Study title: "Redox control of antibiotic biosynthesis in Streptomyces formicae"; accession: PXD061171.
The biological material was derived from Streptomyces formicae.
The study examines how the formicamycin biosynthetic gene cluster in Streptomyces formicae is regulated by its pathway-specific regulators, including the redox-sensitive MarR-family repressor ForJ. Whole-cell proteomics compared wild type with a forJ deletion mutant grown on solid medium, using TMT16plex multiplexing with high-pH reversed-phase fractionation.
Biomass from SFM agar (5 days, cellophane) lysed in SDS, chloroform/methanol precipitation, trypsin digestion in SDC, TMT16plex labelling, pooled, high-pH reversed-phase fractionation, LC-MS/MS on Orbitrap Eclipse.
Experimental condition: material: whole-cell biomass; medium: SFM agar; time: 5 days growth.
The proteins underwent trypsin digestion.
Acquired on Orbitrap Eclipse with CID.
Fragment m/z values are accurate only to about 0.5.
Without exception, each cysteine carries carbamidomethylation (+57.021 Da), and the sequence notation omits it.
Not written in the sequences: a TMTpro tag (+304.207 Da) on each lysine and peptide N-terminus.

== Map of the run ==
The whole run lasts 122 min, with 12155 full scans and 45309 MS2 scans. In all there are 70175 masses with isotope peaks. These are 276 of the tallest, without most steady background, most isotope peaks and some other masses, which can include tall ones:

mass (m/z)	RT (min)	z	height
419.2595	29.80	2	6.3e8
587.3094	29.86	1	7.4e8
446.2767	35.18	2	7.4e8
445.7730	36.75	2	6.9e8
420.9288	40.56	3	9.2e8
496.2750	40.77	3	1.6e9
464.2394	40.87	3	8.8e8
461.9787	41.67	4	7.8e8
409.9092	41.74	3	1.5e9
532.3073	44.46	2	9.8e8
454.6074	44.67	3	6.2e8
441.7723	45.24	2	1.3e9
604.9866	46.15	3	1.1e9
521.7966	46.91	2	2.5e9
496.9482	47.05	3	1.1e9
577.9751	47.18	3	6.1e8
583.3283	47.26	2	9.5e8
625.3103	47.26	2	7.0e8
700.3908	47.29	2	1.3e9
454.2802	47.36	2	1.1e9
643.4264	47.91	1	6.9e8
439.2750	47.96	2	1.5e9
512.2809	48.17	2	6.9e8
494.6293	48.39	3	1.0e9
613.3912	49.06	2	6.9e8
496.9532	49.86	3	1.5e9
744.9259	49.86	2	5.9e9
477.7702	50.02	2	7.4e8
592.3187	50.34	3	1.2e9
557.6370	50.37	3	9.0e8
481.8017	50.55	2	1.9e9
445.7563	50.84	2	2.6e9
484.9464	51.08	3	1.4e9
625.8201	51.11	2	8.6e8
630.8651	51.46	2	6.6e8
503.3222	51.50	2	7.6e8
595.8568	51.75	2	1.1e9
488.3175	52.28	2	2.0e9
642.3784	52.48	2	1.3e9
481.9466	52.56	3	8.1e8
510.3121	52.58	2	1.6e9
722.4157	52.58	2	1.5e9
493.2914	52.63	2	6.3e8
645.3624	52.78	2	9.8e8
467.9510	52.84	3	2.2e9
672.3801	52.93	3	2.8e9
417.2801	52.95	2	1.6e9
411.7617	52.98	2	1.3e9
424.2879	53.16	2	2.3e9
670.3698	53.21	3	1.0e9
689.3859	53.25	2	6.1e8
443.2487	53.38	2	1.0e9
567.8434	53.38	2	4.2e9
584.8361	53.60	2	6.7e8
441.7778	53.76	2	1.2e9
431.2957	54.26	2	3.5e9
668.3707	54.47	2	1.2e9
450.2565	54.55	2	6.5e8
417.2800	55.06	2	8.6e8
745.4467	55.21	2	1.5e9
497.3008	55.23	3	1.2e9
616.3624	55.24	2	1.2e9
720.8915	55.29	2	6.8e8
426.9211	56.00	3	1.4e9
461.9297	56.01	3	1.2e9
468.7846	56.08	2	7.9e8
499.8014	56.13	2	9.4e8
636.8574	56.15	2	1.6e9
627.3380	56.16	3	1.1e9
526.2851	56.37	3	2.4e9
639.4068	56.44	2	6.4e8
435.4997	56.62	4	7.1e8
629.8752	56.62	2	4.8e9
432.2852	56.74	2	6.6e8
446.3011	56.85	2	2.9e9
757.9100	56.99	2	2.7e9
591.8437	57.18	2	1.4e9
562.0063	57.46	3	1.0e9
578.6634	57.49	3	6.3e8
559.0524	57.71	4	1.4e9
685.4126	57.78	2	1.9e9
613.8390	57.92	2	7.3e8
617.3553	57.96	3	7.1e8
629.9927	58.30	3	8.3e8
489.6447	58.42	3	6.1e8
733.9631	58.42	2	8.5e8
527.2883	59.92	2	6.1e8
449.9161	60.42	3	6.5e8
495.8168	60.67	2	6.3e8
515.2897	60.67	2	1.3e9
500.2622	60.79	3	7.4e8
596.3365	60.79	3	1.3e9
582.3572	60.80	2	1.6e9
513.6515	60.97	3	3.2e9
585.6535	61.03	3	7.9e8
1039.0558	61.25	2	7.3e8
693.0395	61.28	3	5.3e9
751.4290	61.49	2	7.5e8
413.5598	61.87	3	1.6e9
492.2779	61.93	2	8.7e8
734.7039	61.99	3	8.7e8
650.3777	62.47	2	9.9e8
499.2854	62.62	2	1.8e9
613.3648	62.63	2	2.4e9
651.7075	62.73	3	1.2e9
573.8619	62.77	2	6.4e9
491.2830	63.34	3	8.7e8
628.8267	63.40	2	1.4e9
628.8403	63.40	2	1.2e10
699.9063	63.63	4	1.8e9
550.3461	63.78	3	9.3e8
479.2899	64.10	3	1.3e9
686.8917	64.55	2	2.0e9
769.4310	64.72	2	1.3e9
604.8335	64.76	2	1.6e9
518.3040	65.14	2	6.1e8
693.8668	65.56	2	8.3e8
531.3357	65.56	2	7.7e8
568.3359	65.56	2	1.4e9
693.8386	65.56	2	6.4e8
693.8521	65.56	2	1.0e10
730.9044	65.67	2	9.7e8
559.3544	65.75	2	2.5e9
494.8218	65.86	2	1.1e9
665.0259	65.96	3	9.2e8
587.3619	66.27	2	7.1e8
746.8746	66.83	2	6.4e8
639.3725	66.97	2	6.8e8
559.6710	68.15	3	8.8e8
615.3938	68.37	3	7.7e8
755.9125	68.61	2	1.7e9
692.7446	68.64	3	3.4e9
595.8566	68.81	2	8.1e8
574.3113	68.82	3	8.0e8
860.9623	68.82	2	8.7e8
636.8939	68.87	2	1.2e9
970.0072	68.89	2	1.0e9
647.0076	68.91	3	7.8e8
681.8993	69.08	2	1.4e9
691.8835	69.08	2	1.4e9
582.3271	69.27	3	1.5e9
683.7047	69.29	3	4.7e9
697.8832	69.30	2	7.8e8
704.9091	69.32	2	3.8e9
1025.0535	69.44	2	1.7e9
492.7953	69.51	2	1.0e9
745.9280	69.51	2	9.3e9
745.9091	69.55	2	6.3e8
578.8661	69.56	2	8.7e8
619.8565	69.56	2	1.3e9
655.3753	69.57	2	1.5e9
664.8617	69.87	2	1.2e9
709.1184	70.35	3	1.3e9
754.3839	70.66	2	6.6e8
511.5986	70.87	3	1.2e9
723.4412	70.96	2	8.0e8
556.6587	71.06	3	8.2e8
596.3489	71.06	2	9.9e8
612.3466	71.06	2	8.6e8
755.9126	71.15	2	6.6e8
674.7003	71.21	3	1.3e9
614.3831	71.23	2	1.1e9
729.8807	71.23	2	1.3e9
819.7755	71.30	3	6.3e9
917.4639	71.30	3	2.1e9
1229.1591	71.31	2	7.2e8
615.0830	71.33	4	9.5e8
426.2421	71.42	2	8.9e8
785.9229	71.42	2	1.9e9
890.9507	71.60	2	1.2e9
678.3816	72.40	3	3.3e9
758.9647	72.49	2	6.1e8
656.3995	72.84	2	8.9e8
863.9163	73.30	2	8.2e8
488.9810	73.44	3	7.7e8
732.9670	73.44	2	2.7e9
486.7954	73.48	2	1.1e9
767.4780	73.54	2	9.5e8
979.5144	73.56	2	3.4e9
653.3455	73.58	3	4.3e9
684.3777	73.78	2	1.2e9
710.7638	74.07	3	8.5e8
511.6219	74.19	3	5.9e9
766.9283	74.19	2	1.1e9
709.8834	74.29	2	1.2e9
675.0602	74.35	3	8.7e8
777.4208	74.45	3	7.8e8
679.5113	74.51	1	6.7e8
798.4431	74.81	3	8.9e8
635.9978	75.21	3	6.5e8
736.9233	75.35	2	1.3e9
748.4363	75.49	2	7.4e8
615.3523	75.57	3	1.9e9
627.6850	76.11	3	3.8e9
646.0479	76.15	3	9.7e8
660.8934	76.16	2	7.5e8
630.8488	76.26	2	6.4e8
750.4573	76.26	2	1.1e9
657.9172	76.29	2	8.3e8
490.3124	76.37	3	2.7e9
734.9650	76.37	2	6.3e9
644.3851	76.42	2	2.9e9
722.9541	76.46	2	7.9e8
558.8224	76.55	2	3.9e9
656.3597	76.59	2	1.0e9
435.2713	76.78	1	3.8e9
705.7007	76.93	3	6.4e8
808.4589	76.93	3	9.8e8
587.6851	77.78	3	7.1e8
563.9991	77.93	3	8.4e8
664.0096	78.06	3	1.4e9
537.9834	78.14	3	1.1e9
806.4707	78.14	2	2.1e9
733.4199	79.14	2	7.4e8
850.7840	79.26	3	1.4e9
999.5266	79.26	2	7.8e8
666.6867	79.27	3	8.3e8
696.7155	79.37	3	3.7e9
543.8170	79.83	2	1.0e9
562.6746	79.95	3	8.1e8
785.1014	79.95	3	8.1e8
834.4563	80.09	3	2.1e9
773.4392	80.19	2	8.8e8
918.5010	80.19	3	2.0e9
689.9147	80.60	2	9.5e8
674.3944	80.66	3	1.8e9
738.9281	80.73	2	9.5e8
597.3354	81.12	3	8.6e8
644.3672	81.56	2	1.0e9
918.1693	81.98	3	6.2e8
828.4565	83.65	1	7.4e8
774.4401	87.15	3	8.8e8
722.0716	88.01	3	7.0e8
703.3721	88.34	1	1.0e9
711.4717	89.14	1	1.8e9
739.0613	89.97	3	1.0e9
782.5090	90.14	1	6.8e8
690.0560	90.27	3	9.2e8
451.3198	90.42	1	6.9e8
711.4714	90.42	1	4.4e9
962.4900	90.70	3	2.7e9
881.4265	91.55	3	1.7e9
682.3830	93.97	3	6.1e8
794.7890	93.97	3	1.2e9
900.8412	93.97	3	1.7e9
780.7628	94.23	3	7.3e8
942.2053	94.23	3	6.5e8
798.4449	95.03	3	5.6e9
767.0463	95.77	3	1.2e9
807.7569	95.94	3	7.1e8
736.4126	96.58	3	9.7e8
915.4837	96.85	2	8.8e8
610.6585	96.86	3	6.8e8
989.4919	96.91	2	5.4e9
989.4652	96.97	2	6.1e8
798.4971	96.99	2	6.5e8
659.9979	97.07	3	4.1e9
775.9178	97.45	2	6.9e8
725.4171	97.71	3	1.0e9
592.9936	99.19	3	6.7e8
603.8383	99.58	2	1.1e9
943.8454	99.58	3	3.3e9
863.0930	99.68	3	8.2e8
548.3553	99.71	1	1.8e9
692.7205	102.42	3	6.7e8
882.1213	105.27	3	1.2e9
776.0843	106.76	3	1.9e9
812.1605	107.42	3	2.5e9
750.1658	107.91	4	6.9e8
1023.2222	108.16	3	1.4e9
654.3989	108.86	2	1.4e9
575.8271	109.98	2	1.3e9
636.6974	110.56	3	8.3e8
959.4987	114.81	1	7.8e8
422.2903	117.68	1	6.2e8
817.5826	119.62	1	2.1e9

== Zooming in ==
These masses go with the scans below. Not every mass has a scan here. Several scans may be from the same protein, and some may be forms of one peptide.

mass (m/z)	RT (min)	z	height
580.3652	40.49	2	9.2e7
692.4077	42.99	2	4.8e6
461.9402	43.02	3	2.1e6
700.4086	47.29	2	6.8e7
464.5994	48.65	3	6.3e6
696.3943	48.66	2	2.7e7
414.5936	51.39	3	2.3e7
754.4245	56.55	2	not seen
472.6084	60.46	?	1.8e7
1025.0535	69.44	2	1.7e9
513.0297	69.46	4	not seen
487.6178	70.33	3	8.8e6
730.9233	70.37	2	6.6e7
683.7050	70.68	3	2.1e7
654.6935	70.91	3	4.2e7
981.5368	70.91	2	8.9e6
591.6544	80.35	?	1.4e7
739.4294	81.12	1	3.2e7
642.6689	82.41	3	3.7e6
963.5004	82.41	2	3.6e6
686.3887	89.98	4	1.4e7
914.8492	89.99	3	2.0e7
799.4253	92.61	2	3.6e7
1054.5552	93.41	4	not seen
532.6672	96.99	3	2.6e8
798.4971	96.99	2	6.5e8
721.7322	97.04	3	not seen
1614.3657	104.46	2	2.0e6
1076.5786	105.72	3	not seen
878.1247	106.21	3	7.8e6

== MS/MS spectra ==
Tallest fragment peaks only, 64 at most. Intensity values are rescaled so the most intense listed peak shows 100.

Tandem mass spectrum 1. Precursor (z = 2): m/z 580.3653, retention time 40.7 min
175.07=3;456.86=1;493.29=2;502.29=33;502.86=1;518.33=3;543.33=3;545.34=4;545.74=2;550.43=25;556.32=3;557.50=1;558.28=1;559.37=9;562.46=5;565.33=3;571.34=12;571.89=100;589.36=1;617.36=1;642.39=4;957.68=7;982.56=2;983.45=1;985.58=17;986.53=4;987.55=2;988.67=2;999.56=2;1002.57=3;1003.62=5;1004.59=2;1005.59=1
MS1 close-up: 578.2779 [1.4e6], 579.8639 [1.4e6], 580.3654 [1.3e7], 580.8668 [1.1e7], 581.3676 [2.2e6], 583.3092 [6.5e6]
Peptide call: GRVPASIR [90%]
Fragment annotation: b_7 = 985.58, precursor-H2O²⁺ = 571.34, a_7 = 957.68, y_6 = 642.39, b_7 M+1 = 986.53, y_5 = 543.33, b_2 = 518.33, y_1 = 175.07, b_7²⁺ = 493.29, a_3 = 589.36, b_3 = 617.36

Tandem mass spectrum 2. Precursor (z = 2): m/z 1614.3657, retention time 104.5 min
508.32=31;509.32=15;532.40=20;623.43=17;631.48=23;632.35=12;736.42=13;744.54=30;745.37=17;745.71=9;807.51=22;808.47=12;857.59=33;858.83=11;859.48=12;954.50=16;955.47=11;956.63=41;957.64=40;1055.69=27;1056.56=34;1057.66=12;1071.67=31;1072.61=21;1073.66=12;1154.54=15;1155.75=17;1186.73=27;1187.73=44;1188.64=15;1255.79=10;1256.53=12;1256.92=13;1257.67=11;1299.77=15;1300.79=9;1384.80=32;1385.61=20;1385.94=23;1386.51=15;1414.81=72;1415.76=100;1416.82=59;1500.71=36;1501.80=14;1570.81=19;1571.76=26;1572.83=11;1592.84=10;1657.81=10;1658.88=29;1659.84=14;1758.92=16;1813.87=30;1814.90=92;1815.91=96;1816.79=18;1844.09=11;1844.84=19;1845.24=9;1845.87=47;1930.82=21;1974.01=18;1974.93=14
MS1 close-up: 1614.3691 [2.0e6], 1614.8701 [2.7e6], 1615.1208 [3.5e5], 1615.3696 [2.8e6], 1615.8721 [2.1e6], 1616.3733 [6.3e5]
Peptide call: VQVLLVDDLDGGEADETVTFALDGK [99%]
Fragment annotation: b_10 = 1414.81, b_6 = 956.63, b_5 = 857.59, y_10 = 1384.80, y_2 = 508.32, b_7 = 1071.67, y_15 = 1813.87, b_4 = 744.54, b_8 = 1186.73, y_7 = 1055.69, b_3 = 631.48, y_5 = 807.51, b_7 M+1 = 1072.61, b_2 = 532.40, y_10 M+1 = 1385.61, y_12 = 1570.81, b_4 M+1 = 745.37, y_3 = 623.43, y_6 = 954.50, y_8 = 1154.54, b_9 = 1299.77, y_4 = 736.42, y_5 M+1 = 808.47, b_3 M+1 = 632.35, y_6 M+1 = 955.47, b_15 = 1844.09, y_9 = 1255.79, b_13 = 1657.81, b_9 M+1 = 1300.79

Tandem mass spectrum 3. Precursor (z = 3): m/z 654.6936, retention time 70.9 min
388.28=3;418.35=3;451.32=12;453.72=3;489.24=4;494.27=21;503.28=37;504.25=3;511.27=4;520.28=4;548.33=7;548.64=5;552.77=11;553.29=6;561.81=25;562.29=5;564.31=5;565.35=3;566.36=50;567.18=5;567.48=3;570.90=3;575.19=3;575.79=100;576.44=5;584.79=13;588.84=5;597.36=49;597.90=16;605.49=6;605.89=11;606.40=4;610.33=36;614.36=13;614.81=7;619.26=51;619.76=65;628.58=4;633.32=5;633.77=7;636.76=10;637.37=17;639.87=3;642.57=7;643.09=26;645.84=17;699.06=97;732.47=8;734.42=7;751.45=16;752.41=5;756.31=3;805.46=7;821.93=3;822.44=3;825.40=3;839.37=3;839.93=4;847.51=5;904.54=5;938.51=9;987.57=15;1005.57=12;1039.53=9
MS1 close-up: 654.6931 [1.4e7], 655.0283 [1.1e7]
Peptide call: YEIDLTTANADK [99%]
Fragment annotation: b_10²⁺ = 699.06, y_2 = 566.36, b_2 = 597.36, b_7-H2O²⁺ = 561.81, y_3 = 637.37, y_4 = 751.45, y_1 = 451.32, b_6 = 1039.53, b_5 = 938.51, y_2-H2O = 548.33, y_4-NH3 = 734.42, y_5-NH3 = 805.46, y_2 M+1 = 567.18, y_4 M+1 = 752.41, b_6²⁺ = 520.28, y_5 = 822.44, b_4 = 825.40, b_7²⁺ = 570.90

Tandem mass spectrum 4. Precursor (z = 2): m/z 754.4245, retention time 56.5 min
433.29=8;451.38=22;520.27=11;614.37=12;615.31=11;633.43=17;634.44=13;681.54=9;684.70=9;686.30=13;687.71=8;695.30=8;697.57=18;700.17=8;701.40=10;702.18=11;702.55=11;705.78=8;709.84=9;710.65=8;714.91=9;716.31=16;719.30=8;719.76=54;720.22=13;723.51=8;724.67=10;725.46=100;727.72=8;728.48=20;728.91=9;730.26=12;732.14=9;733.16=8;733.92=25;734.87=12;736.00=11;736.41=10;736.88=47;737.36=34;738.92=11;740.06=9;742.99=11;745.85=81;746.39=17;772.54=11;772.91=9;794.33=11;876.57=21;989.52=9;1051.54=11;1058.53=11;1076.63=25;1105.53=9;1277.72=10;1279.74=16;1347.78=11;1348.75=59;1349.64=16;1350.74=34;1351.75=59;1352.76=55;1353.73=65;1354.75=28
Peptide call: GASICTYK [90%]
Fragment annotation: precursor-H2O²⁺ = 745.85, y_1 = 451.38, b_6-H2O = 876.57, b_4 = 633.43, y_2 = 614.37, y_6-NH3 = 1058.53, b_3 = 520.27, b_2 = 433.29

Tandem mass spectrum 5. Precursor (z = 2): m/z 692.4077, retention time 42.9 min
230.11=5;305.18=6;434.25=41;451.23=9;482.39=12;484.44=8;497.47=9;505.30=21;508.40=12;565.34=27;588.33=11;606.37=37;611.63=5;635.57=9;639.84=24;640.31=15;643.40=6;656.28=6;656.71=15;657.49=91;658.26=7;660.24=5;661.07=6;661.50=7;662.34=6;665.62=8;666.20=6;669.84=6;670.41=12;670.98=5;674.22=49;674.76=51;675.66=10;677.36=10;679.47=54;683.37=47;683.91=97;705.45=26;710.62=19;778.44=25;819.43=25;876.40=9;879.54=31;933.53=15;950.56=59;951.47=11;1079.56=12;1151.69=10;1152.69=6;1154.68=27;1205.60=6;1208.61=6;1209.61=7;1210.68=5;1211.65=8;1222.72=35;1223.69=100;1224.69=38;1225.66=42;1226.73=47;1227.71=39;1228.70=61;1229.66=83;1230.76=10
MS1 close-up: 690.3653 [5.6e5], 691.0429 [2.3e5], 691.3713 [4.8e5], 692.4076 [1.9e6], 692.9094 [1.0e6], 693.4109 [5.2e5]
Peptide call: EATVNGGK [99%]
Fragment annotation: y_7 = 950.56, y_4 = 679.47, precursor-H2O²⁺ = 683.37, b_1 = 434.25, b_3 = 606.37, y_6 = 879.54, y_3 = 565.34, b_4 = 705.45, b_5 = 819.43, y_5 = 778.44, b_2 = 505.30, b_7 = 933.53, y_2 = 508.40, b_3-H2O = 588.33, y_7 M+1 = 951.47, b_6 = 876.40, y_1 = 451.23, y_4-H2O = 661.50

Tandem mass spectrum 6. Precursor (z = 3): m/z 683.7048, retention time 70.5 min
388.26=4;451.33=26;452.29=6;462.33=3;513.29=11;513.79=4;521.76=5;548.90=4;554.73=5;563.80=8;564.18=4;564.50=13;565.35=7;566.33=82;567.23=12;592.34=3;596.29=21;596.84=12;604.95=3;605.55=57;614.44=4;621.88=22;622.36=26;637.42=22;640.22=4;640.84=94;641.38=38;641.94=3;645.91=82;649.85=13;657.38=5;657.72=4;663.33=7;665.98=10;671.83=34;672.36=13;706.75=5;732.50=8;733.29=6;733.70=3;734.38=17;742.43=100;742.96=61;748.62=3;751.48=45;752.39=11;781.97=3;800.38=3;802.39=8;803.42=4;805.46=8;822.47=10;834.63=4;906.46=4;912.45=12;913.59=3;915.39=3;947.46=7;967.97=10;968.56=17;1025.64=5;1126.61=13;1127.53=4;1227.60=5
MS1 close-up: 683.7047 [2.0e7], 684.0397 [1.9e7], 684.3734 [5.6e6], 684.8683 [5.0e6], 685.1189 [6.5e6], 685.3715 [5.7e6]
Relative to scan 3, this peptide measures about 87.03 Da heavier. Shared peaks include that scan's y_1, y_2, y_3, y_4 and y_5. Moved by the same mass, divided by the ion's charge: that scan's b_4 to 912.45 (b_5 here), b_5 to 1025.64 (b_6 here), b_6 to 1126.61 (b_7 here), b_6²⁺ to 563.80 (b_7²⁺ here), b_7²⁺ to 614.44 (b_8²⁺ here).
Peptide call: SYEIDLTTANADK [99%]
Fragment annotation: b_11²⁺ = 742.43, b_9-H2O²⁺ = 640.84, y_2 = 566.33, b_8-H2O²⁺ = 605.55, y_4 = 751.48, y_1 = 451.33, y_3 = 637.42, y_4-NH3 = 734.38, b_7 = 1126.61, b_9²⁺ = 649.85, y_2 M+1 = 567.23, b_5 = 912.45, y_4 M+1 = 752.39, y_5 = 822.47, b_7²⁺ = 563.80, y_5-NH3 = 805.46, y_1 M+1 = 452.29, b_6 = 1025.64, b_8 = 1227.60, y_6-NH3 = 906.46, b_7 M+1 = 1127.53, b_8²⁺ = 614.44, y_6²⁺ = 462.33, b_5 M+1 = 913.59

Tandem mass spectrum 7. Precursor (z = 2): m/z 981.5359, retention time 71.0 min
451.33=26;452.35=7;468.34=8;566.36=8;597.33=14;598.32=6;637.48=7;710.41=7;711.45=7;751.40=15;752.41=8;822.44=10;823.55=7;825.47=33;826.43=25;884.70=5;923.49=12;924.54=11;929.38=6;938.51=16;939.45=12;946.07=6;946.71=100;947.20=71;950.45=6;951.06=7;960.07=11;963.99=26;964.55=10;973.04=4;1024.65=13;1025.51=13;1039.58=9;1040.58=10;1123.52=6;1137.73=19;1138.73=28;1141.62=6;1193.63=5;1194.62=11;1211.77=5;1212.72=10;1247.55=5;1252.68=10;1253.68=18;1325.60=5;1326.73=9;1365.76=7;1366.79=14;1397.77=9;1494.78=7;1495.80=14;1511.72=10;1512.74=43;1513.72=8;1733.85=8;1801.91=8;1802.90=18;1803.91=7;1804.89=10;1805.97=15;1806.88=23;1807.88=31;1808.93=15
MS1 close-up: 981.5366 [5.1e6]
Same neutral mass as scan 3, at another charge and at about the same time. Shared peaks include that scan's b_4, b_5, b_6, y_1, y_2, y_3, y_4 and y_5.
Peptide call: YEIDLTTANADK [99%]
Fragment annotation: b_4 = 825.47, y_1 = 451.33, y_8 = 1137.73, b_5 = 938.51, y_4 = 751.40, b_2 = 597.33, y_7 = 1024.65, b_5 M+1 = 939.45, y_6 = 923.49, y_5 = 822.44, y_9 = 1252.68, b_11 = 1511.72, b_6 = 1039.58, y_2 = 566.36, b_1 = 468.34, y_4 M+1 = 752.41, b_3 = 710.41, y_10 = 1365.76, y_1 M+1 = 452.35, y_3 = 637.48, b_2 M+1 = 598.32, b_8 = 1211.77, b_9 = 1325.60, b_8-H2O = 1193.63

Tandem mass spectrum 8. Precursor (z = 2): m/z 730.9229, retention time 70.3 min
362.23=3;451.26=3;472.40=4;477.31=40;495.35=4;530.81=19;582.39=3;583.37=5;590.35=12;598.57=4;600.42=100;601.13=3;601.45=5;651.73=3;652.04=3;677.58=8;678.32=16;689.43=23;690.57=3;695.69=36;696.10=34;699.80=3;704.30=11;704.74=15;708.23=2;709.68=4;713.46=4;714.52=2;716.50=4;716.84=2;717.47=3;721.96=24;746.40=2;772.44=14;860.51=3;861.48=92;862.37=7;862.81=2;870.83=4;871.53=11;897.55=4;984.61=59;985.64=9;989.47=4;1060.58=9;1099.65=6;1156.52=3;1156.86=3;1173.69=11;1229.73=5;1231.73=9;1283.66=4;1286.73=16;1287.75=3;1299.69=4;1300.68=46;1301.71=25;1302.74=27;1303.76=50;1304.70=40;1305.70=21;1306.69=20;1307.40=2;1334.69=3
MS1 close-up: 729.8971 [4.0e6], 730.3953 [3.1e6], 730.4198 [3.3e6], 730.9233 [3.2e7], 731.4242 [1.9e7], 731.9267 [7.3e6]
Peptide call: GDLVGDQALLR [99%]
Fragment annotation: y_5 = 600.42, b_6 = 861.48, y_9 = 984.61, b_2 = 477.31, precursor-H2O²⁺ = 721.96, b_4 = 689.43, b_10 = 1286.73, y_7 = 772.44, b_3 = 590.35, y_8 = 871.53, b_9 = 1173.69, y_9 M+1 = 985.64, b_8 = 1060.58, b_6 M+1 = 862.37, y_10 = 1099.65, y_5-NH3 = 583.37, b_7 = 989.47, y_4 = 472.40, y_5-H2O = 582.39, b_10 M+1 = 1287.75, b_4 M+1 = 690.57, b_1 = 362.23, b_5 = 746.40

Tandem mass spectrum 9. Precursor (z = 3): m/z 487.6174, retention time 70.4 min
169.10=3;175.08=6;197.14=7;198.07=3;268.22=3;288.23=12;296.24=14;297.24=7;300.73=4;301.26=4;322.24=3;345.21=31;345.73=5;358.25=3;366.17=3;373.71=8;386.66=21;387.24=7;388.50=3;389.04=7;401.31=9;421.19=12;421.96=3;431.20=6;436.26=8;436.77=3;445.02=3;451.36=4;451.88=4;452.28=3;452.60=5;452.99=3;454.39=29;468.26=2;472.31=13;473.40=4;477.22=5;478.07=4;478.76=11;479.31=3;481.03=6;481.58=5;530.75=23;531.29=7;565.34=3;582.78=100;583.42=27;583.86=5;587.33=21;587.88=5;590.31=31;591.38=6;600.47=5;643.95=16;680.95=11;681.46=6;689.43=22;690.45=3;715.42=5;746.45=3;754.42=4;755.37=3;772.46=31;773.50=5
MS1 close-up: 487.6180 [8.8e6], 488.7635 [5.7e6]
Same neutral mass as scan 8, at another charge and at about the same time. Recurring here: scan 8's b_2, b_3, b_4, b_5, y_4, y_5 and y_7.
Peptide call: GDLVGDQALLR [99%]
Fragment annotation: b_3 = 590.31, b_4²⁺ = 345.21, y_7 = 772.46, y_4-H2O = 454.39, b_8²⁺ = 530.75, b_4 = 689.43, b_9²⁺ = 587.33, y_7²⁺ = 386.66, b_10²⁺ = 643.95, y_4 = 472.31, y_2 = 288.23, y_3 = 401.31, y_8²⁺ = 436.26, b_3 M+1 = 591.38, y_1 = 175.08, y_7 M+1 = 773.50, y_5 = 600.47, b_2 = 477.22, y_6 = 715.42, y_5²⁺ = 300.73, y_4 M+1 = 473.40, b_4 M+1 = 690.45, y_6²⁺ = 358.25, b_5 = 746.45

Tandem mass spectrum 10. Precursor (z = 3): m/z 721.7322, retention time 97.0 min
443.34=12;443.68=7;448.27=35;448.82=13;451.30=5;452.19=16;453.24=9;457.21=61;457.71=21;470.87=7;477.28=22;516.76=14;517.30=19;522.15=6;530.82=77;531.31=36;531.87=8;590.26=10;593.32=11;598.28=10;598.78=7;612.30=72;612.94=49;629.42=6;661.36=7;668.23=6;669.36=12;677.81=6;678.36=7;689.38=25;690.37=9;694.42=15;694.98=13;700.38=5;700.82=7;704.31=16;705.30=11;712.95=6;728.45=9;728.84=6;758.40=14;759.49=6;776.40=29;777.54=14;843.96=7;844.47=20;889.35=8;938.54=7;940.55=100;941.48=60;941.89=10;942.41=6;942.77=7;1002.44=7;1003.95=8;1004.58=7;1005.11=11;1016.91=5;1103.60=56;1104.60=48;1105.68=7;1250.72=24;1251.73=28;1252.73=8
Peptide call: GDLVSHFYPDVIEVLR [99%]
Fragment annotation: y_8 = 940.55, b_7²⁺ = 530.82, b_8²⁺ = 612.30, b_6²⁺ = 457.21, y_8 M+1 = 941.48, y_9 = 1103.60, y_9 M+1 = 1104.60, b_5 = 776.40, b_4 = 689.38, y_10 = 1250.72, b_2 = 477.28, y_11²⁺ = 694.42, b_5 M+1 = 777.54, b_5-H2O = 758.40, b_3 = 590.26, y_6 = 728.45, b_4 M+1 = 690.37, b_14²⁺ = 938.54, y_8²⁺ = 470.87, y_14²⁺ = 843.96, b_5-H2O M+1 = 759.49, y_12-H2O²⁺ = 728.84, y_5 = 629.42

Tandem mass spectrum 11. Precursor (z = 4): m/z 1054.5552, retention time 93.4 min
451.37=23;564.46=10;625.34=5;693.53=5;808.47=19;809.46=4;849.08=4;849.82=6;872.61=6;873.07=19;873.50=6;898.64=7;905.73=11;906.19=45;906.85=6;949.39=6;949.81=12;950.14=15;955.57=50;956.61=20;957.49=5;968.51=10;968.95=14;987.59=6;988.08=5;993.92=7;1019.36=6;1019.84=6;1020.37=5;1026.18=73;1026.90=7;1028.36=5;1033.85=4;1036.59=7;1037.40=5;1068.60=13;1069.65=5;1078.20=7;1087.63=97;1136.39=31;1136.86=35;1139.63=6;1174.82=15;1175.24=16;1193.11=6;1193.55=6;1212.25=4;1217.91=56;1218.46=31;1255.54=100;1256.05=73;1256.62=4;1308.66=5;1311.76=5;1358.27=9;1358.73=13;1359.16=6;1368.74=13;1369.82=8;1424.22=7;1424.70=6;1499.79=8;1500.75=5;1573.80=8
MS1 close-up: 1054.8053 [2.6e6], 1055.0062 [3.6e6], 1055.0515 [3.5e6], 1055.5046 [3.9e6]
Peptide call: RKPSGDYQVGVCTNTLCAVMGGDAIFDELK with an M+1 precursor [98%]
Fragment annotation: b_29³⁺ = 1255.54, b_25³⁺ = 1087.63, b_23³⁺ = 1026.18, b_28³⁺ = 1217.91, y_5 = 955.57, b_19³⁺ = 906.19, b_15²⁺ = 1136.86, y_1 = 451.37, y_5 M+1 = 956.61, y_4 = 808.47, b_18³⁺ = 873.07, b_27³⁺ = 1174.82, y_6 = 1068.60, y_10 = 1368.74, b_20³⁺ = 949.81, b_21³⁺ = 968.51, y_2 = 564.46, b_19²⁺ = 1358.27, y_11 = 1499.79, y_10 M+1 = 1369.82, b_24²⁺ = 1573.80, b_11²⁺ = 898.64, b_16²⁺ = 1193.11, y_7 = 1139.63, y_11 M+1 = 1500.75, y_9 = 1311.76, y_6 M+1 = 1069.65, b_6²⁺ = 625.34, y_3 = 693.53, b_18²⁺ = 1308.66, y_4 M+1 = 809.46

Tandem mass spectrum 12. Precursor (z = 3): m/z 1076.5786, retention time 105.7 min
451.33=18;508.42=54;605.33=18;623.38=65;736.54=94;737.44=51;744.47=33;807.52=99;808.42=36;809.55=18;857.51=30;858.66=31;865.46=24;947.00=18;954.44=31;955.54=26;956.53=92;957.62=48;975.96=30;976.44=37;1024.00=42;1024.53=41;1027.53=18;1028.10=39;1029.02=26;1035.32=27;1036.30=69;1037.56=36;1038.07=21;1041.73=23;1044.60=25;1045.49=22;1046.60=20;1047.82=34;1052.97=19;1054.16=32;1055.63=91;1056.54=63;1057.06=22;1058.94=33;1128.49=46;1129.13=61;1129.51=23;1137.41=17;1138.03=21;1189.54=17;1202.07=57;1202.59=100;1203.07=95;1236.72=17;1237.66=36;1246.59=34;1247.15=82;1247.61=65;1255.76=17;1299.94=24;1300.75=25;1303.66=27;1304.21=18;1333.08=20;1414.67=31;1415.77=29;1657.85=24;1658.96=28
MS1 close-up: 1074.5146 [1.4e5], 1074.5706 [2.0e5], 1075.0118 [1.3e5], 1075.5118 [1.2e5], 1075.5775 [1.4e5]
Same neutral mass as scan 2, at another charge. Shared peaks include scan 2's b_13, y_2, y_3, y_4, y_5, y_6, y_7 and y_9.
Peptide call: VQVLLVDDLDGGEADETVTFALDGK [99%]
Fragment annotation: y_5 = 807.52, y_4 = 736.54, y_7 = 1055.63, y_3 = 623.38, y_7 M+1 = 1056.54, y_2 = 508.42, y_4 M+1 = 737.44, b_17²⁺ = 1037.56, y_5 M+1 = 808.42, b_21²⁺ = 1246.59, b_4 = 744.47, y_6 = 954.44, b_5 = 857.51, b_13 M+1 = 1658.96, b_22²⁺ = 1303.66, b_9 = 1299.94, b_14²⁺ = 865.46, b_13 = 1657.85, b_19²⁺ = 1138.03, y_3-H2O = 605.33, y_1 = 451.33, y_9 = 1255.76

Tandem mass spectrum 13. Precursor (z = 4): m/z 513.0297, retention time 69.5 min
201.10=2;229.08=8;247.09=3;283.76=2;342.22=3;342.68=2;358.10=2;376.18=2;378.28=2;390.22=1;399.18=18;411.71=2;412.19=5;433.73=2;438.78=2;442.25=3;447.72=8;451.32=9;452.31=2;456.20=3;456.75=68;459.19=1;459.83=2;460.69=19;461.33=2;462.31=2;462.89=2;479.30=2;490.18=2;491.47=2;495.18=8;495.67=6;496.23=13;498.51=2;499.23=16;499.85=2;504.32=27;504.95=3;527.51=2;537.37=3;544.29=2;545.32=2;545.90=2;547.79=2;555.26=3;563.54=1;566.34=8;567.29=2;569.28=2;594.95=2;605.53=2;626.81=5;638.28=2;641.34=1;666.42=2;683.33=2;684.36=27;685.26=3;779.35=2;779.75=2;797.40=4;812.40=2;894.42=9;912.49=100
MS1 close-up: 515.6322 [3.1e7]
Same neutral mass as scan 6, in a different charge state. The peaks in common include that scan's b_5, y_1 and y_2.
Peptide call: SYEIDLTTANADK [99%]
Fragment annotation: b_5 = 912.49, b_5²⁺ = 456.75, b_3 = 684.36, b_4²⁺ = 399.18, b_5-H2O = 894.42, y_1 = 451.32, y_2 = 566.34, y_9²⁺ = 626.81, b_4 = 797.40, b_2-H2O = 537.37, b_2 = 555.26, b_3 M+1 = 685.26, y_5²⁺ = 411.71, y_2 M+1 = 567.29, y_1 M+1 = 452.31, y_4²⁺ = 376.18, b_4-H2O = 779.35, y_8²⁺ = 569.28

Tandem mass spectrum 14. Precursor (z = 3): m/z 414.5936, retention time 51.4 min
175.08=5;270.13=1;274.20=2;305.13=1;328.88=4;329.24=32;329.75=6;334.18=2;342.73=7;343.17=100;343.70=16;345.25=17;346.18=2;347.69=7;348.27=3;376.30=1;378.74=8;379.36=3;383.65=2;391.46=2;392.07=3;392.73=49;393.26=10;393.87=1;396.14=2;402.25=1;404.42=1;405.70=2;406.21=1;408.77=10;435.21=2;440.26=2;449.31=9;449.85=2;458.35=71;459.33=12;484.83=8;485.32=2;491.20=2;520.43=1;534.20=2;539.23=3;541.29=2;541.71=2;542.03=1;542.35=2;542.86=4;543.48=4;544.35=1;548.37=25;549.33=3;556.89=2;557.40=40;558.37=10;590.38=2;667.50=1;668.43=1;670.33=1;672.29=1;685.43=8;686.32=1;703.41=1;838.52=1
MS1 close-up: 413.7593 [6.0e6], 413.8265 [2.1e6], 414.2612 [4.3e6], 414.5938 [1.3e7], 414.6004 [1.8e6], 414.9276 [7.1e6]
Peptide call: VSGHVLAVR [99%]
Fragment annotation: b_4²⁺ = 343.17, y_4 = 458.35, b_5²⁺ = 392.73, y_5 = 557.40, b_3 = 548.37, y_3 = 345.25, y_4 M+1 = 459.33, y_5 M+1 = 558.37, precursor-H2O³⁺ = 408.77, b_6²⁺ = 449.31, b_4 = 685.43, b_7²⁺ = 484.83, y_6²⁺ = 347.69, y_1 = 175.08, b_3 M+1 = 549.33, b_4 M+1 = 686.32

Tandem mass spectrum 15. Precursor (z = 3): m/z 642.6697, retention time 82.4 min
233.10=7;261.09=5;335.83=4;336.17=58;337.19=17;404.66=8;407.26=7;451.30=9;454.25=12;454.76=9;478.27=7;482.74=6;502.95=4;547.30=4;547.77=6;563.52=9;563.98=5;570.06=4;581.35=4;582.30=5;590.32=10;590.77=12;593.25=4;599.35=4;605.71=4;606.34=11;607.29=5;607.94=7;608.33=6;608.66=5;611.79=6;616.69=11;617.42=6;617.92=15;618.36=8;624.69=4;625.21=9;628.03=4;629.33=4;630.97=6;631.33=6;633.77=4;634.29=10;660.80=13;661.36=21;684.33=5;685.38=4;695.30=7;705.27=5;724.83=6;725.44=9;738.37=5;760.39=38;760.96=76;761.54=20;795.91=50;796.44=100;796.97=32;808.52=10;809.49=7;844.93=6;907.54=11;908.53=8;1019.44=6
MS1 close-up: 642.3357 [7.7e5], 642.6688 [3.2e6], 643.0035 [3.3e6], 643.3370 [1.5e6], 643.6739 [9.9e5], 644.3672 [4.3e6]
Peptide call: DFQLVGEQVQAAPYG [90%]
Fragment annotation: y_3 = 336.17, b_12²⁺ = 795.91, b_11²⁺ = 760.39, b_9²⁺ = 661.36, b_5 = 907.54, y_6 = 606.34, b_4 = 808.52, b_5 M+1 = 908.53, y_5 = 478.27, b_3 = 695.30, y_4 = 407.26, y_10 = 1019.44, y_7 = 705.27, y_6 M+1 = 607.29, b_7²⁺ = 547.30

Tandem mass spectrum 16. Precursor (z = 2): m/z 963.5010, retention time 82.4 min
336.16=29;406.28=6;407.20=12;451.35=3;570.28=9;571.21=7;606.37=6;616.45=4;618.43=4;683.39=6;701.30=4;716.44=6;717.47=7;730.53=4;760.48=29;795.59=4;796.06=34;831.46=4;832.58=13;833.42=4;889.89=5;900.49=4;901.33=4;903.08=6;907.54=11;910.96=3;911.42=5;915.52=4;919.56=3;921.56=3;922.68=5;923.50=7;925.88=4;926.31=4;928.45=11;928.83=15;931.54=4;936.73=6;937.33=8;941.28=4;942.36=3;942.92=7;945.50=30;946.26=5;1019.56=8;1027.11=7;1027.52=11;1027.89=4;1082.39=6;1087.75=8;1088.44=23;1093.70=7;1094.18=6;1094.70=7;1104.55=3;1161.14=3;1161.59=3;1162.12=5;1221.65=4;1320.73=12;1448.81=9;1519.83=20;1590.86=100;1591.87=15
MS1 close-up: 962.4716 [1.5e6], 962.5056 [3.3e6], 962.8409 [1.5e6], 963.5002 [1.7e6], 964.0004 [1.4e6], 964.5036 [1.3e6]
The same neutral mass as scan 15, in a different charge state and at about the same time. The peaks in common include scan 15's b_5, y_3, y_4, y_6 and y_10.
Peptide call: DFQLVGEQVQAAPYG [99%]
Fragment annotation: b_12 = 1590.86, y_9-NH3 = 945.50, y_3 = 336.16, b_11 = 1519.83, b_12 M+1 = 1591.87, y_4 = 407.20, b_9 = 1320.73, b_5 = 907.54, b_10 = 1448.81, y_10 = 1019.56, b_7 = 1093.70, y_6 = 606.37, b_8 = 1221.65

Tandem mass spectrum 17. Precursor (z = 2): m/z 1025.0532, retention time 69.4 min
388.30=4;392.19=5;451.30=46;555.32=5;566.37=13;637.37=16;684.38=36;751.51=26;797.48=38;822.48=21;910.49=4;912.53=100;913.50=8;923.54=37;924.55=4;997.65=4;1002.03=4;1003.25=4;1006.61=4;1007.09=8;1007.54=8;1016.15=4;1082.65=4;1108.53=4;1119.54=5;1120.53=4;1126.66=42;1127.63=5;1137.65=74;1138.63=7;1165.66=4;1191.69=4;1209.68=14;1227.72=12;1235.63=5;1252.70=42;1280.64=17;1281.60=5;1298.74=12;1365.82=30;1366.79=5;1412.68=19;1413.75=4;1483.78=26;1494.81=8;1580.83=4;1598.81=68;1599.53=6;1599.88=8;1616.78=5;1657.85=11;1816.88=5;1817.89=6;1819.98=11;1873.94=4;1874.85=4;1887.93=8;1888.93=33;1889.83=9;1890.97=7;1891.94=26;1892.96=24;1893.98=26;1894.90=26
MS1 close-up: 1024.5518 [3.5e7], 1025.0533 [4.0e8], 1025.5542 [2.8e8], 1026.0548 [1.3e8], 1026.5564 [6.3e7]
The same neutral mass as scan 6, at another charge. Shared peaks include scan 6's b_5, b_7, b_8, y_1, y_2, y_3, y_4 and y_5.
Peptide call: SYEIDLTTANADK [99%]
Fragment annotation: b_5 = 912.53, y_8 = 1137.65, b_12 = 1598.81, y_1 = 451.30, y_9 = 1252.70, b_7 = 1126.66, b_4 = 797.48, y_6 = 923.54, b_3 = 684.38, y_10 = 1365.82, b_11 = 1483.78, y_4 = 751.51, y_5 = 822.48, b_10 = 1412.68, b_9-H2O = 1280.64, y_3 = 637.37, b_8-H2O = 1209.68, y_2 = 566.37, b_8 = 1227.72, b_9 = 1298.74, y_12 = 1657.85, b_5 M+1 = 913.50, y_11 = 1494.81, y_8 M+1 = 1138.63, b_2 = 555.32, y_9-NH3 = 1235.63, y_10 M+1 = 1366.79, b_9-H2O M+1 = 1281.60, b_1 = 392.19, b_7 M+1 = 1127.63, precursor-H2O²⁺ = 1016.15, b_12-H2O = 1580.83, b_7-H2O = 1108.53, y_6 M+1 = 924.55, y_7-H2O = 1006.61, b_10 M+1 = 1413.75, a_6 = 997.65

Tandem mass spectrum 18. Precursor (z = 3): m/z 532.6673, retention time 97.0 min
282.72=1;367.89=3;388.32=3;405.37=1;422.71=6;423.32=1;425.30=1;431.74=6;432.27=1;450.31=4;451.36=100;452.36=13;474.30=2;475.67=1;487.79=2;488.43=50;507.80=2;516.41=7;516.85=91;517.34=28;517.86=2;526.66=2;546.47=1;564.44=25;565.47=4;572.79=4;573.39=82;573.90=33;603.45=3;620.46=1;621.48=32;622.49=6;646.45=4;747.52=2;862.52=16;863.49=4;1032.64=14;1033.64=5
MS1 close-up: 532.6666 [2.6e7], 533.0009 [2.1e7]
Peptide call: DLLTDLGLK [99%]
Fragment annotation: y_1 = 451.36, b_7²⁺ = 516.85, b_8²⁺ = 573.39, b_6²⁺ = 488.43, y_3 = 621.48, y_2 = 564.44, b_5 = 862.52, b_7 = 1032.64, y_1 M+1 = 452.36, b_5-H2O²⁺ = 422.71, y_3 M+1 = 622.49, b_5²⁺ = 431.74, b_7 M+1 = 1033.64, y_2 M+1 = 565.47, b_3 = 646.45, b_5 M+1 = 863.49, y_3-H2O = 603.45, y_4²⁺ = 367.89, b_4 = 747.52

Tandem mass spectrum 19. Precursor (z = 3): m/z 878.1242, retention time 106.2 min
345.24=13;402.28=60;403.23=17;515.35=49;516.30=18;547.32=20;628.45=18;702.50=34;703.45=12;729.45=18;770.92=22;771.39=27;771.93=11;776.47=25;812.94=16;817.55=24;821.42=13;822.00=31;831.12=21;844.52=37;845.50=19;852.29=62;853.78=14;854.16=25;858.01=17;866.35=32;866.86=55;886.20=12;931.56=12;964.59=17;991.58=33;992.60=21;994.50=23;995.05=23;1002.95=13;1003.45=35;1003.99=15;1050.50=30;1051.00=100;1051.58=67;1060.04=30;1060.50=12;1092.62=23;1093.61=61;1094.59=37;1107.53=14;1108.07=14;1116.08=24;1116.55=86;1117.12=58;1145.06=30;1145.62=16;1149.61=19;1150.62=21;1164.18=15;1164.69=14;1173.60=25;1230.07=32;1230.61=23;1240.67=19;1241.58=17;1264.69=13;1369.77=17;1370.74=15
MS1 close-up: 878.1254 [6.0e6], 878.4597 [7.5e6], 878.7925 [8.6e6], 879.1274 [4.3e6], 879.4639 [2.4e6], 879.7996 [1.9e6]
Peptide call: QLGVDFEFENGTFDTLLGGLR [99%]
Fragment annotation: b_17²⁺ = 1116.55, b_7 = 1093.61, y_4 = 402.28, y_5 = 515.35, y_8 = 844.52, b_7 M+1 = 1094.59, b_15²⁺ = 1003.45, b_4 = 702.50, y_9 = 991.58, b_20²⁺ = 1230.07, b_16-H2O²⁺ = 1050.50, b_18²⁺ = 1145.06, b_5 = 817.55, y_10 = 1092.62, y_9 M+1 = 992.60, y_8 M+1 = 845.50, y_11 = 1149.61, b_8 = 1240.67, y_5 M+1 = 516.30, y_7 = 729.45, y_6 = 628.45, y_4 M+1 = 403.23, b_6 = 964.59, b_8 M+1 = 1241.58, b_9 = 1369.77, b_9 M+1 = 1370.74, b_19-H2O²⁺ = 1164.18, b_12²⁺ = 821.42, y_3 = 345.24, b_13-H2O²⁺ = 886.20, b_4 M+1 = 703.45

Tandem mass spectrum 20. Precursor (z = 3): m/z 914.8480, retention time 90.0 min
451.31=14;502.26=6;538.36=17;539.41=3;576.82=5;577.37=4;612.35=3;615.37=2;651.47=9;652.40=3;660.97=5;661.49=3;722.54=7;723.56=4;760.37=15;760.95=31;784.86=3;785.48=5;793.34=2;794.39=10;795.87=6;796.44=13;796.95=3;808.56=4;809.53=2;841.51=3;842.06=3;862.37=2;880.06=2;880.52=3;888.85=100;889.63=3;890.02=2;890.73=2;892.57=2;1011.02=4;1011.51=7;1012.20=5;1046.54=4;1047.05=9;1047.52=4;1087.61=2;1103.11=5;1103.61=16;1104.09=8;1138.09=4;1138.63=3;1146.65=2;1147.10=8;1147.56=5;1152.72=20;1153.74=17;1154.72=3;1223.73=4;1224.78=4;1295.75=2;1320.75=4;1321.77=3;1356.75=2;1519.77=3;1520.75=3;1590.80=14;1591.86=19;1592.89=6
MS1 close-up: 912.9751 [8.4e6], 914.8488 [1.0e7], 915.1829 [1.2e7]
Compared with scan 16, the neutral mass is about 816.53 Da heavier. The peaks in common include scan 16's b_9, b_11 and b_12. Moved by the same mass: scan 16's y_3 to 1152.72 (y_8 here), y_4 to 1223.73 (y_9 here).
Peptide call: DFQLVGEQVQAAPYGIAISK [99%]
Fragment annotation: y_8 = 1152.72, y_2 = 538.36, y_8 M+1 = 1153.74, b_11²⁺ = 760.37, y_1 = 451.31, b_12 = 1590.80, b_17²⁺ = 1047.05, y_3 = 651.47, y_4 = 722.54, b_12²⁺ = 795.87, y_8²⁺ = 576.82, b_18²⁺ = 1103.11, b_4 = 808.56, y_9 = 1223.73, b_9 = 1320.75, y_4 M+1 = 723.56, b_16²⁺ = 1011.02, b_11 = 1519.77, b_9 M+1 = 1321.77, b_11 M+1 = 1520.75, y_3 M+1 = 652.40, y_9²⁺ = 612.35, b_19²⁺ = 1146.65, y_6 = 892.57, b_4 M+1 = 809.53

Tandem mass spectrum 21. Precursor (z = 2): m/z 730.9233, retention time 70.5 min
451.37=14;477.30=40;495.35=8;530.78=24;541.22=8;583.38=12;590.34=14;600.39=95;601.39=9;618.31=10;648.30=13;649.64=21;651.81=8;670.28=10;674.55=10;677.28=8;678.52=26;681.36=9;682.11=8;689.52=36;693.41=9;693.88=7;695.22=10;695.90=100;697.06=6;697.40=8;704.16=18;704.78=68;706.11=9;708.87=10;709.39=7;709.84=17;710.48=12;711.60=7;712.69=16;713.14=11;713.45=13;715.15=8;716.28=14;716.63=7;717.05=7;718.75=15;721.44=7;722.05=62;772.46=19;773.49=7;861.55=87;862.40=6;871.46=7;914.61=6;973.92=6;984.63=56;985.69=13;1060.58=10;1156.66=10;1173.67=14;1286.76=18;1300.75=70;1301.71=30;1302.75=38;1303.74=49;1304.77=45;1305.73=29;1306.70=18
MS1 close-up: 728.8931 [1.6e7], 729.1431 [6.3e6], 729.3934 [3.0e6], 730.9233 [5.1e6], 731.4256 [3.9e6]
Same precursor as scan 8 and at about the same time. The peaks in common include that scan's b_6, b_8, b_9, b_10, y_5, y_7, y_8 and y_9.
Peptide call: GDLVGDQALLR [99%]
Fragment annotation: y_5 = 600.39, b_6 = 861.55, precursor-H2O²⁺ = 722.05, y_9 = 984.63, b_2 = 477.30, b_4 = 689.52, y_7 = 772.46, b_10 = 1286.76, b_3 = 590.34, b_9 = 1173.67, y_9 M+1 = 985.69, y_5-NH3 = 583.38, b_8 = 1060.58, b_9-NH3 = 1156.66, y_5 M+1 = 601.39, y_6-H2O = 697.40, y_8 = 871.46, y_7 M+1 = 773.49, b_6 M+1 = 862.40

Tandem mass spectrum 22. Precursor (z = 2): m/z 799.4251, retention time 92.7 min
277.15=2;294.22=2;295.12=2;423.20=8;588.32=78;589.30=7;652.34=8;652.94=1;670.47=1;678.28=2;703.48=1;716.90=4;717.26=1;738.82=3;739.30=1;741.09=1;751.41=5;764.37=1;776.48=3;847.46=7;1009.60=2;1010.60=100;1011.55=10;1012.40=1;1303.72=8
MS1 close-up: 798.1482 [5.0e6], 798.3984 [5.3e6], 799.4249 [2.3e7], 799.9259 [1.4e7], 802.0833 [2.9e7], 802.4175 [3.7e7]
Peptide call: VGSDIAYPPVEF [90%]
Fragment annotation: b_7 = 1010.60, y_5 = 588.32, b_7 M+1 = 1011.55, b_10 = 1303.72, y_5 M+1 = 589.30, b_6 = 847.46, y_6 = 751.41, b_5 = 776.48, y_2 = 295.12, y_2-H2O = 277.15

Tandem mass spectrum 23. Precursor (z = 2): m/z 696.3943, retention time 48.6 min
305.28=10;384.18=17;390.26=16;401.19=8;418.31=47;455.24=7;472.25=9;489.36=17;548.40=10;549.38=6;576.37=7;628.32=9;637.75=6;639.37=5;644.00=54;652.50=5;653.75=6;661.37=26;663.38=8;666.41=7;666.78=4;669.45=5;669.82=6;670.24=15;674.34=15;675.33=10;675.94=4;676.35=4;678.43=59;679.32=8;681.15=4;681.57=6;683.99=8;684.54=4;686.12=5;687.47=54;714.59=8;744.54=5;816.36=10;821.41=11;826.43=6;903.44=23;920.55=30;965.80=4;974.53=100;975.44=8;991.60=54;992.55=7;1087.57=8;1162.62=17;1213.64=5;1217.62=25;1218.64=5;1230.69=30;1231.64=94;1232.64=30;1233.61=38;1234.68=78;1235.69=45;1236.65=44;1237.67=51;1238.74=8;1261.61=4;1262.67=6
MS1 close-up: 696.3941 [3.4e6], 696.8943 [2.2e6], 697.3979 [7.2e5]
Peptide call: IASSTGVAPER [99%]
Fragment annotation: y_10 = 974.53, b_8 = 991.60, precursor-H2O²⁺ = 687.47, b_1 = 418.31, b_7 = 920.55, b_10 = 1217.62, y_9 = 903.44, y_3-NH3 = 384.18, b_2 = 489.36, a_1 = 390.26, b_6 = 821.41, a_3 = 548.40, y_8 = 816.36, y_4 = 472.25, y_6 = 628.32, y_3 = 401.19, y_10 M+1 = 975.44, b_4 = 663.38, b_3 = 576.37, b_8 M+1 = 992.55, y_4-NH3 = 455.24, b_10 M+1 = 1218.64

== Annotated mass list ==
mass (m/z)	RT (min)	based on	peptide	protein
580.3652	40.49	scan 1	GRVPASIR	Histone protein Lsr2 (A0A291QDE4)
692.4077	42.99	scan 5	EATVNGGK	Putative arginine/ornithine binding protein (A0A291QF40)
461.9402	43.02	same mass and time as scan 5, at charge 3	EATVNGGK	Putative arginine/ornithine binding protein (A0A291QF40)
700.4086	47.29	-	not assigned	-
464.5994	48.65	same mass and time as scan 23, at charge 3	IASSTGVAPER	mtnB
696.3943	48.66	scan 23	IASSTGVAPER	mtnB
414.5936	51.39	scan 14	VSGHVLAVR	DNA-directed RNA polymerase specialized sigma24 family protein (A0A291Q6W4)
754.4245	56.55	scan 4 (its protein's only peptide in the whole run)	GASICTYK	NADH-quinone oxidoreductase subunit E (A0A291QDF1) (rests on one peptide)
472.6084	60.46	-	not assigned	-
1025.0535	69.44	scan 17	SYEIDLTTANADK	Histone protein Lsr2 (A0A291QDE4)
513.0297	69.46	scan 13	SYEIDLTTANADK	Histone protein Lsr2 (A0A291QDE4)
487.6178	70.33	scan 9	GDLVGDQALLR	DNA-directed RNA polymerase specialized sigma24 family protein (A0A291Q6W4)
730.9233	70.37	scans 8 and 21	GDLVGDQALLR	DNA-directed RNA polymerase specialized sigma24 family protein (A0A291Q6W4)
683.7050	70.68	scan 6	SYEIDLTTANADK	Histone protein Lsr2 (A0A291QDE4)
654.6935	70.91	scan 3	YEIDLTTANADK	Histone protein Lsr2 (A0A291QDE4)
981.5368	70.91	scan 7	YEIDLTTANADK	Histone protein Lsr2 (A0A291QDE4)
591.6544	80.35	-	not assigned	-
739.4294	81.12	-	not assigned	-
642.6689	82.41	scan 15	DFQLVGEQVQAAPYG	Putative arginine/ornithine binding protein (A0A291QF40)
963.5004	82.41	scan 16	DFQLVGEQVQAAPYG	Putative arginine/ornithine binding protein (A0A291QF40)
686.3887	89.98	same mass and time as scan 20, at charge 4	DFQLVGEQVQAAPYGIAISK	Putative arginine/ornithine binding protein (A0A291QF40)
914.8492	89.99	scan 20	DFQLVGEQVQAAPYGIAISK	Putative arginine/ornithine binding protein (A0A291QF40)
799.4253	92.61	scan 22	VGSDIAYPPVEF	Putative arginine/ornithine binding protein (A0A291QF40)
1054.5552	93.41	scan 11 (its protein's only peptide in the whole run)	RKPSGDYQVGVCTNTLCAVMGGDAIFDELK with an M+1 precursor	NADH-quinone oxidoreductase subunit E (A0A291QDF1) (rests on one peptide)
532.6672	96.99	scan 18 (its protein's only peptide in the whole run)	DLLTDLGLK	Xylose isomerase-like TIM barrel domain-containing protein (A0A291QKC0) (rests on one peptide)
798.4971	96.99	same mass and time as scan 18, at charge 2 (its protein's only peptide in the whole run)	DLLTDLGLK	Xylose isomerase-like TIM barrel domain-containing protein (A0A291QKC0) (rests on one peptide)
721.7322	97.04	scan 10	GDLVSHFYPDVIEVLR	mtnB
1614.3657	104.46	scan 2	VQVLLVDDLDGGEADETVTFALDGK	Histone protein Lsr2 (A0A291QDE4)
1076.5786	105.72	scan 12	VQVLLVDDLDGGEADETVTFALDGK	Histone protein Lsr2 (A0A291QDE4)
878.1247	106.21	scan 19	QLGVDFEFENGTFDTLLGGLR	Putative arginine/ornithine binding protein (A0A291QF40)

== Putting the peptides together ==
- Scans 1, 2, 3, 6, 7, 12, 13 and 17: 4 peptides of Histone protein Lsr2 (KY5_4486, A0A291QDE4). These scans cover residues 5-42 and 97-104 of its 112 residues.
- Scans 4 and 11: 2 peptides of NADH-quinone oxidoreductase subunit E (KY5_4711, A0A291QDF1). These scans cover residues 95-124 and 190-197 of its 283 residues.
- Scans 5, 15, 16, 19, 20 and 22: 5 peptides of Putative arginine/ornithine binding protein (KY5_5402c, A0A291QF40). These scans cover residues 69-80, 101-121, 254-273 and 311-318 of its 318 residues.
- Scans 8, 9, 14 and 21: 2 peptides of DNA-directed RNA polymerase specialized sigma24 family protein (KY5_2215, A0A291Q6W4). These scans cover residues 310-320 and 619-627 of its 650 residues.
- Scans 10 and 23: 2 peptides of Multifunctional fusion protein (mtnB, A0A291Q4R2). These scans cover residues 108-123 and 180-190 of its 448 residues.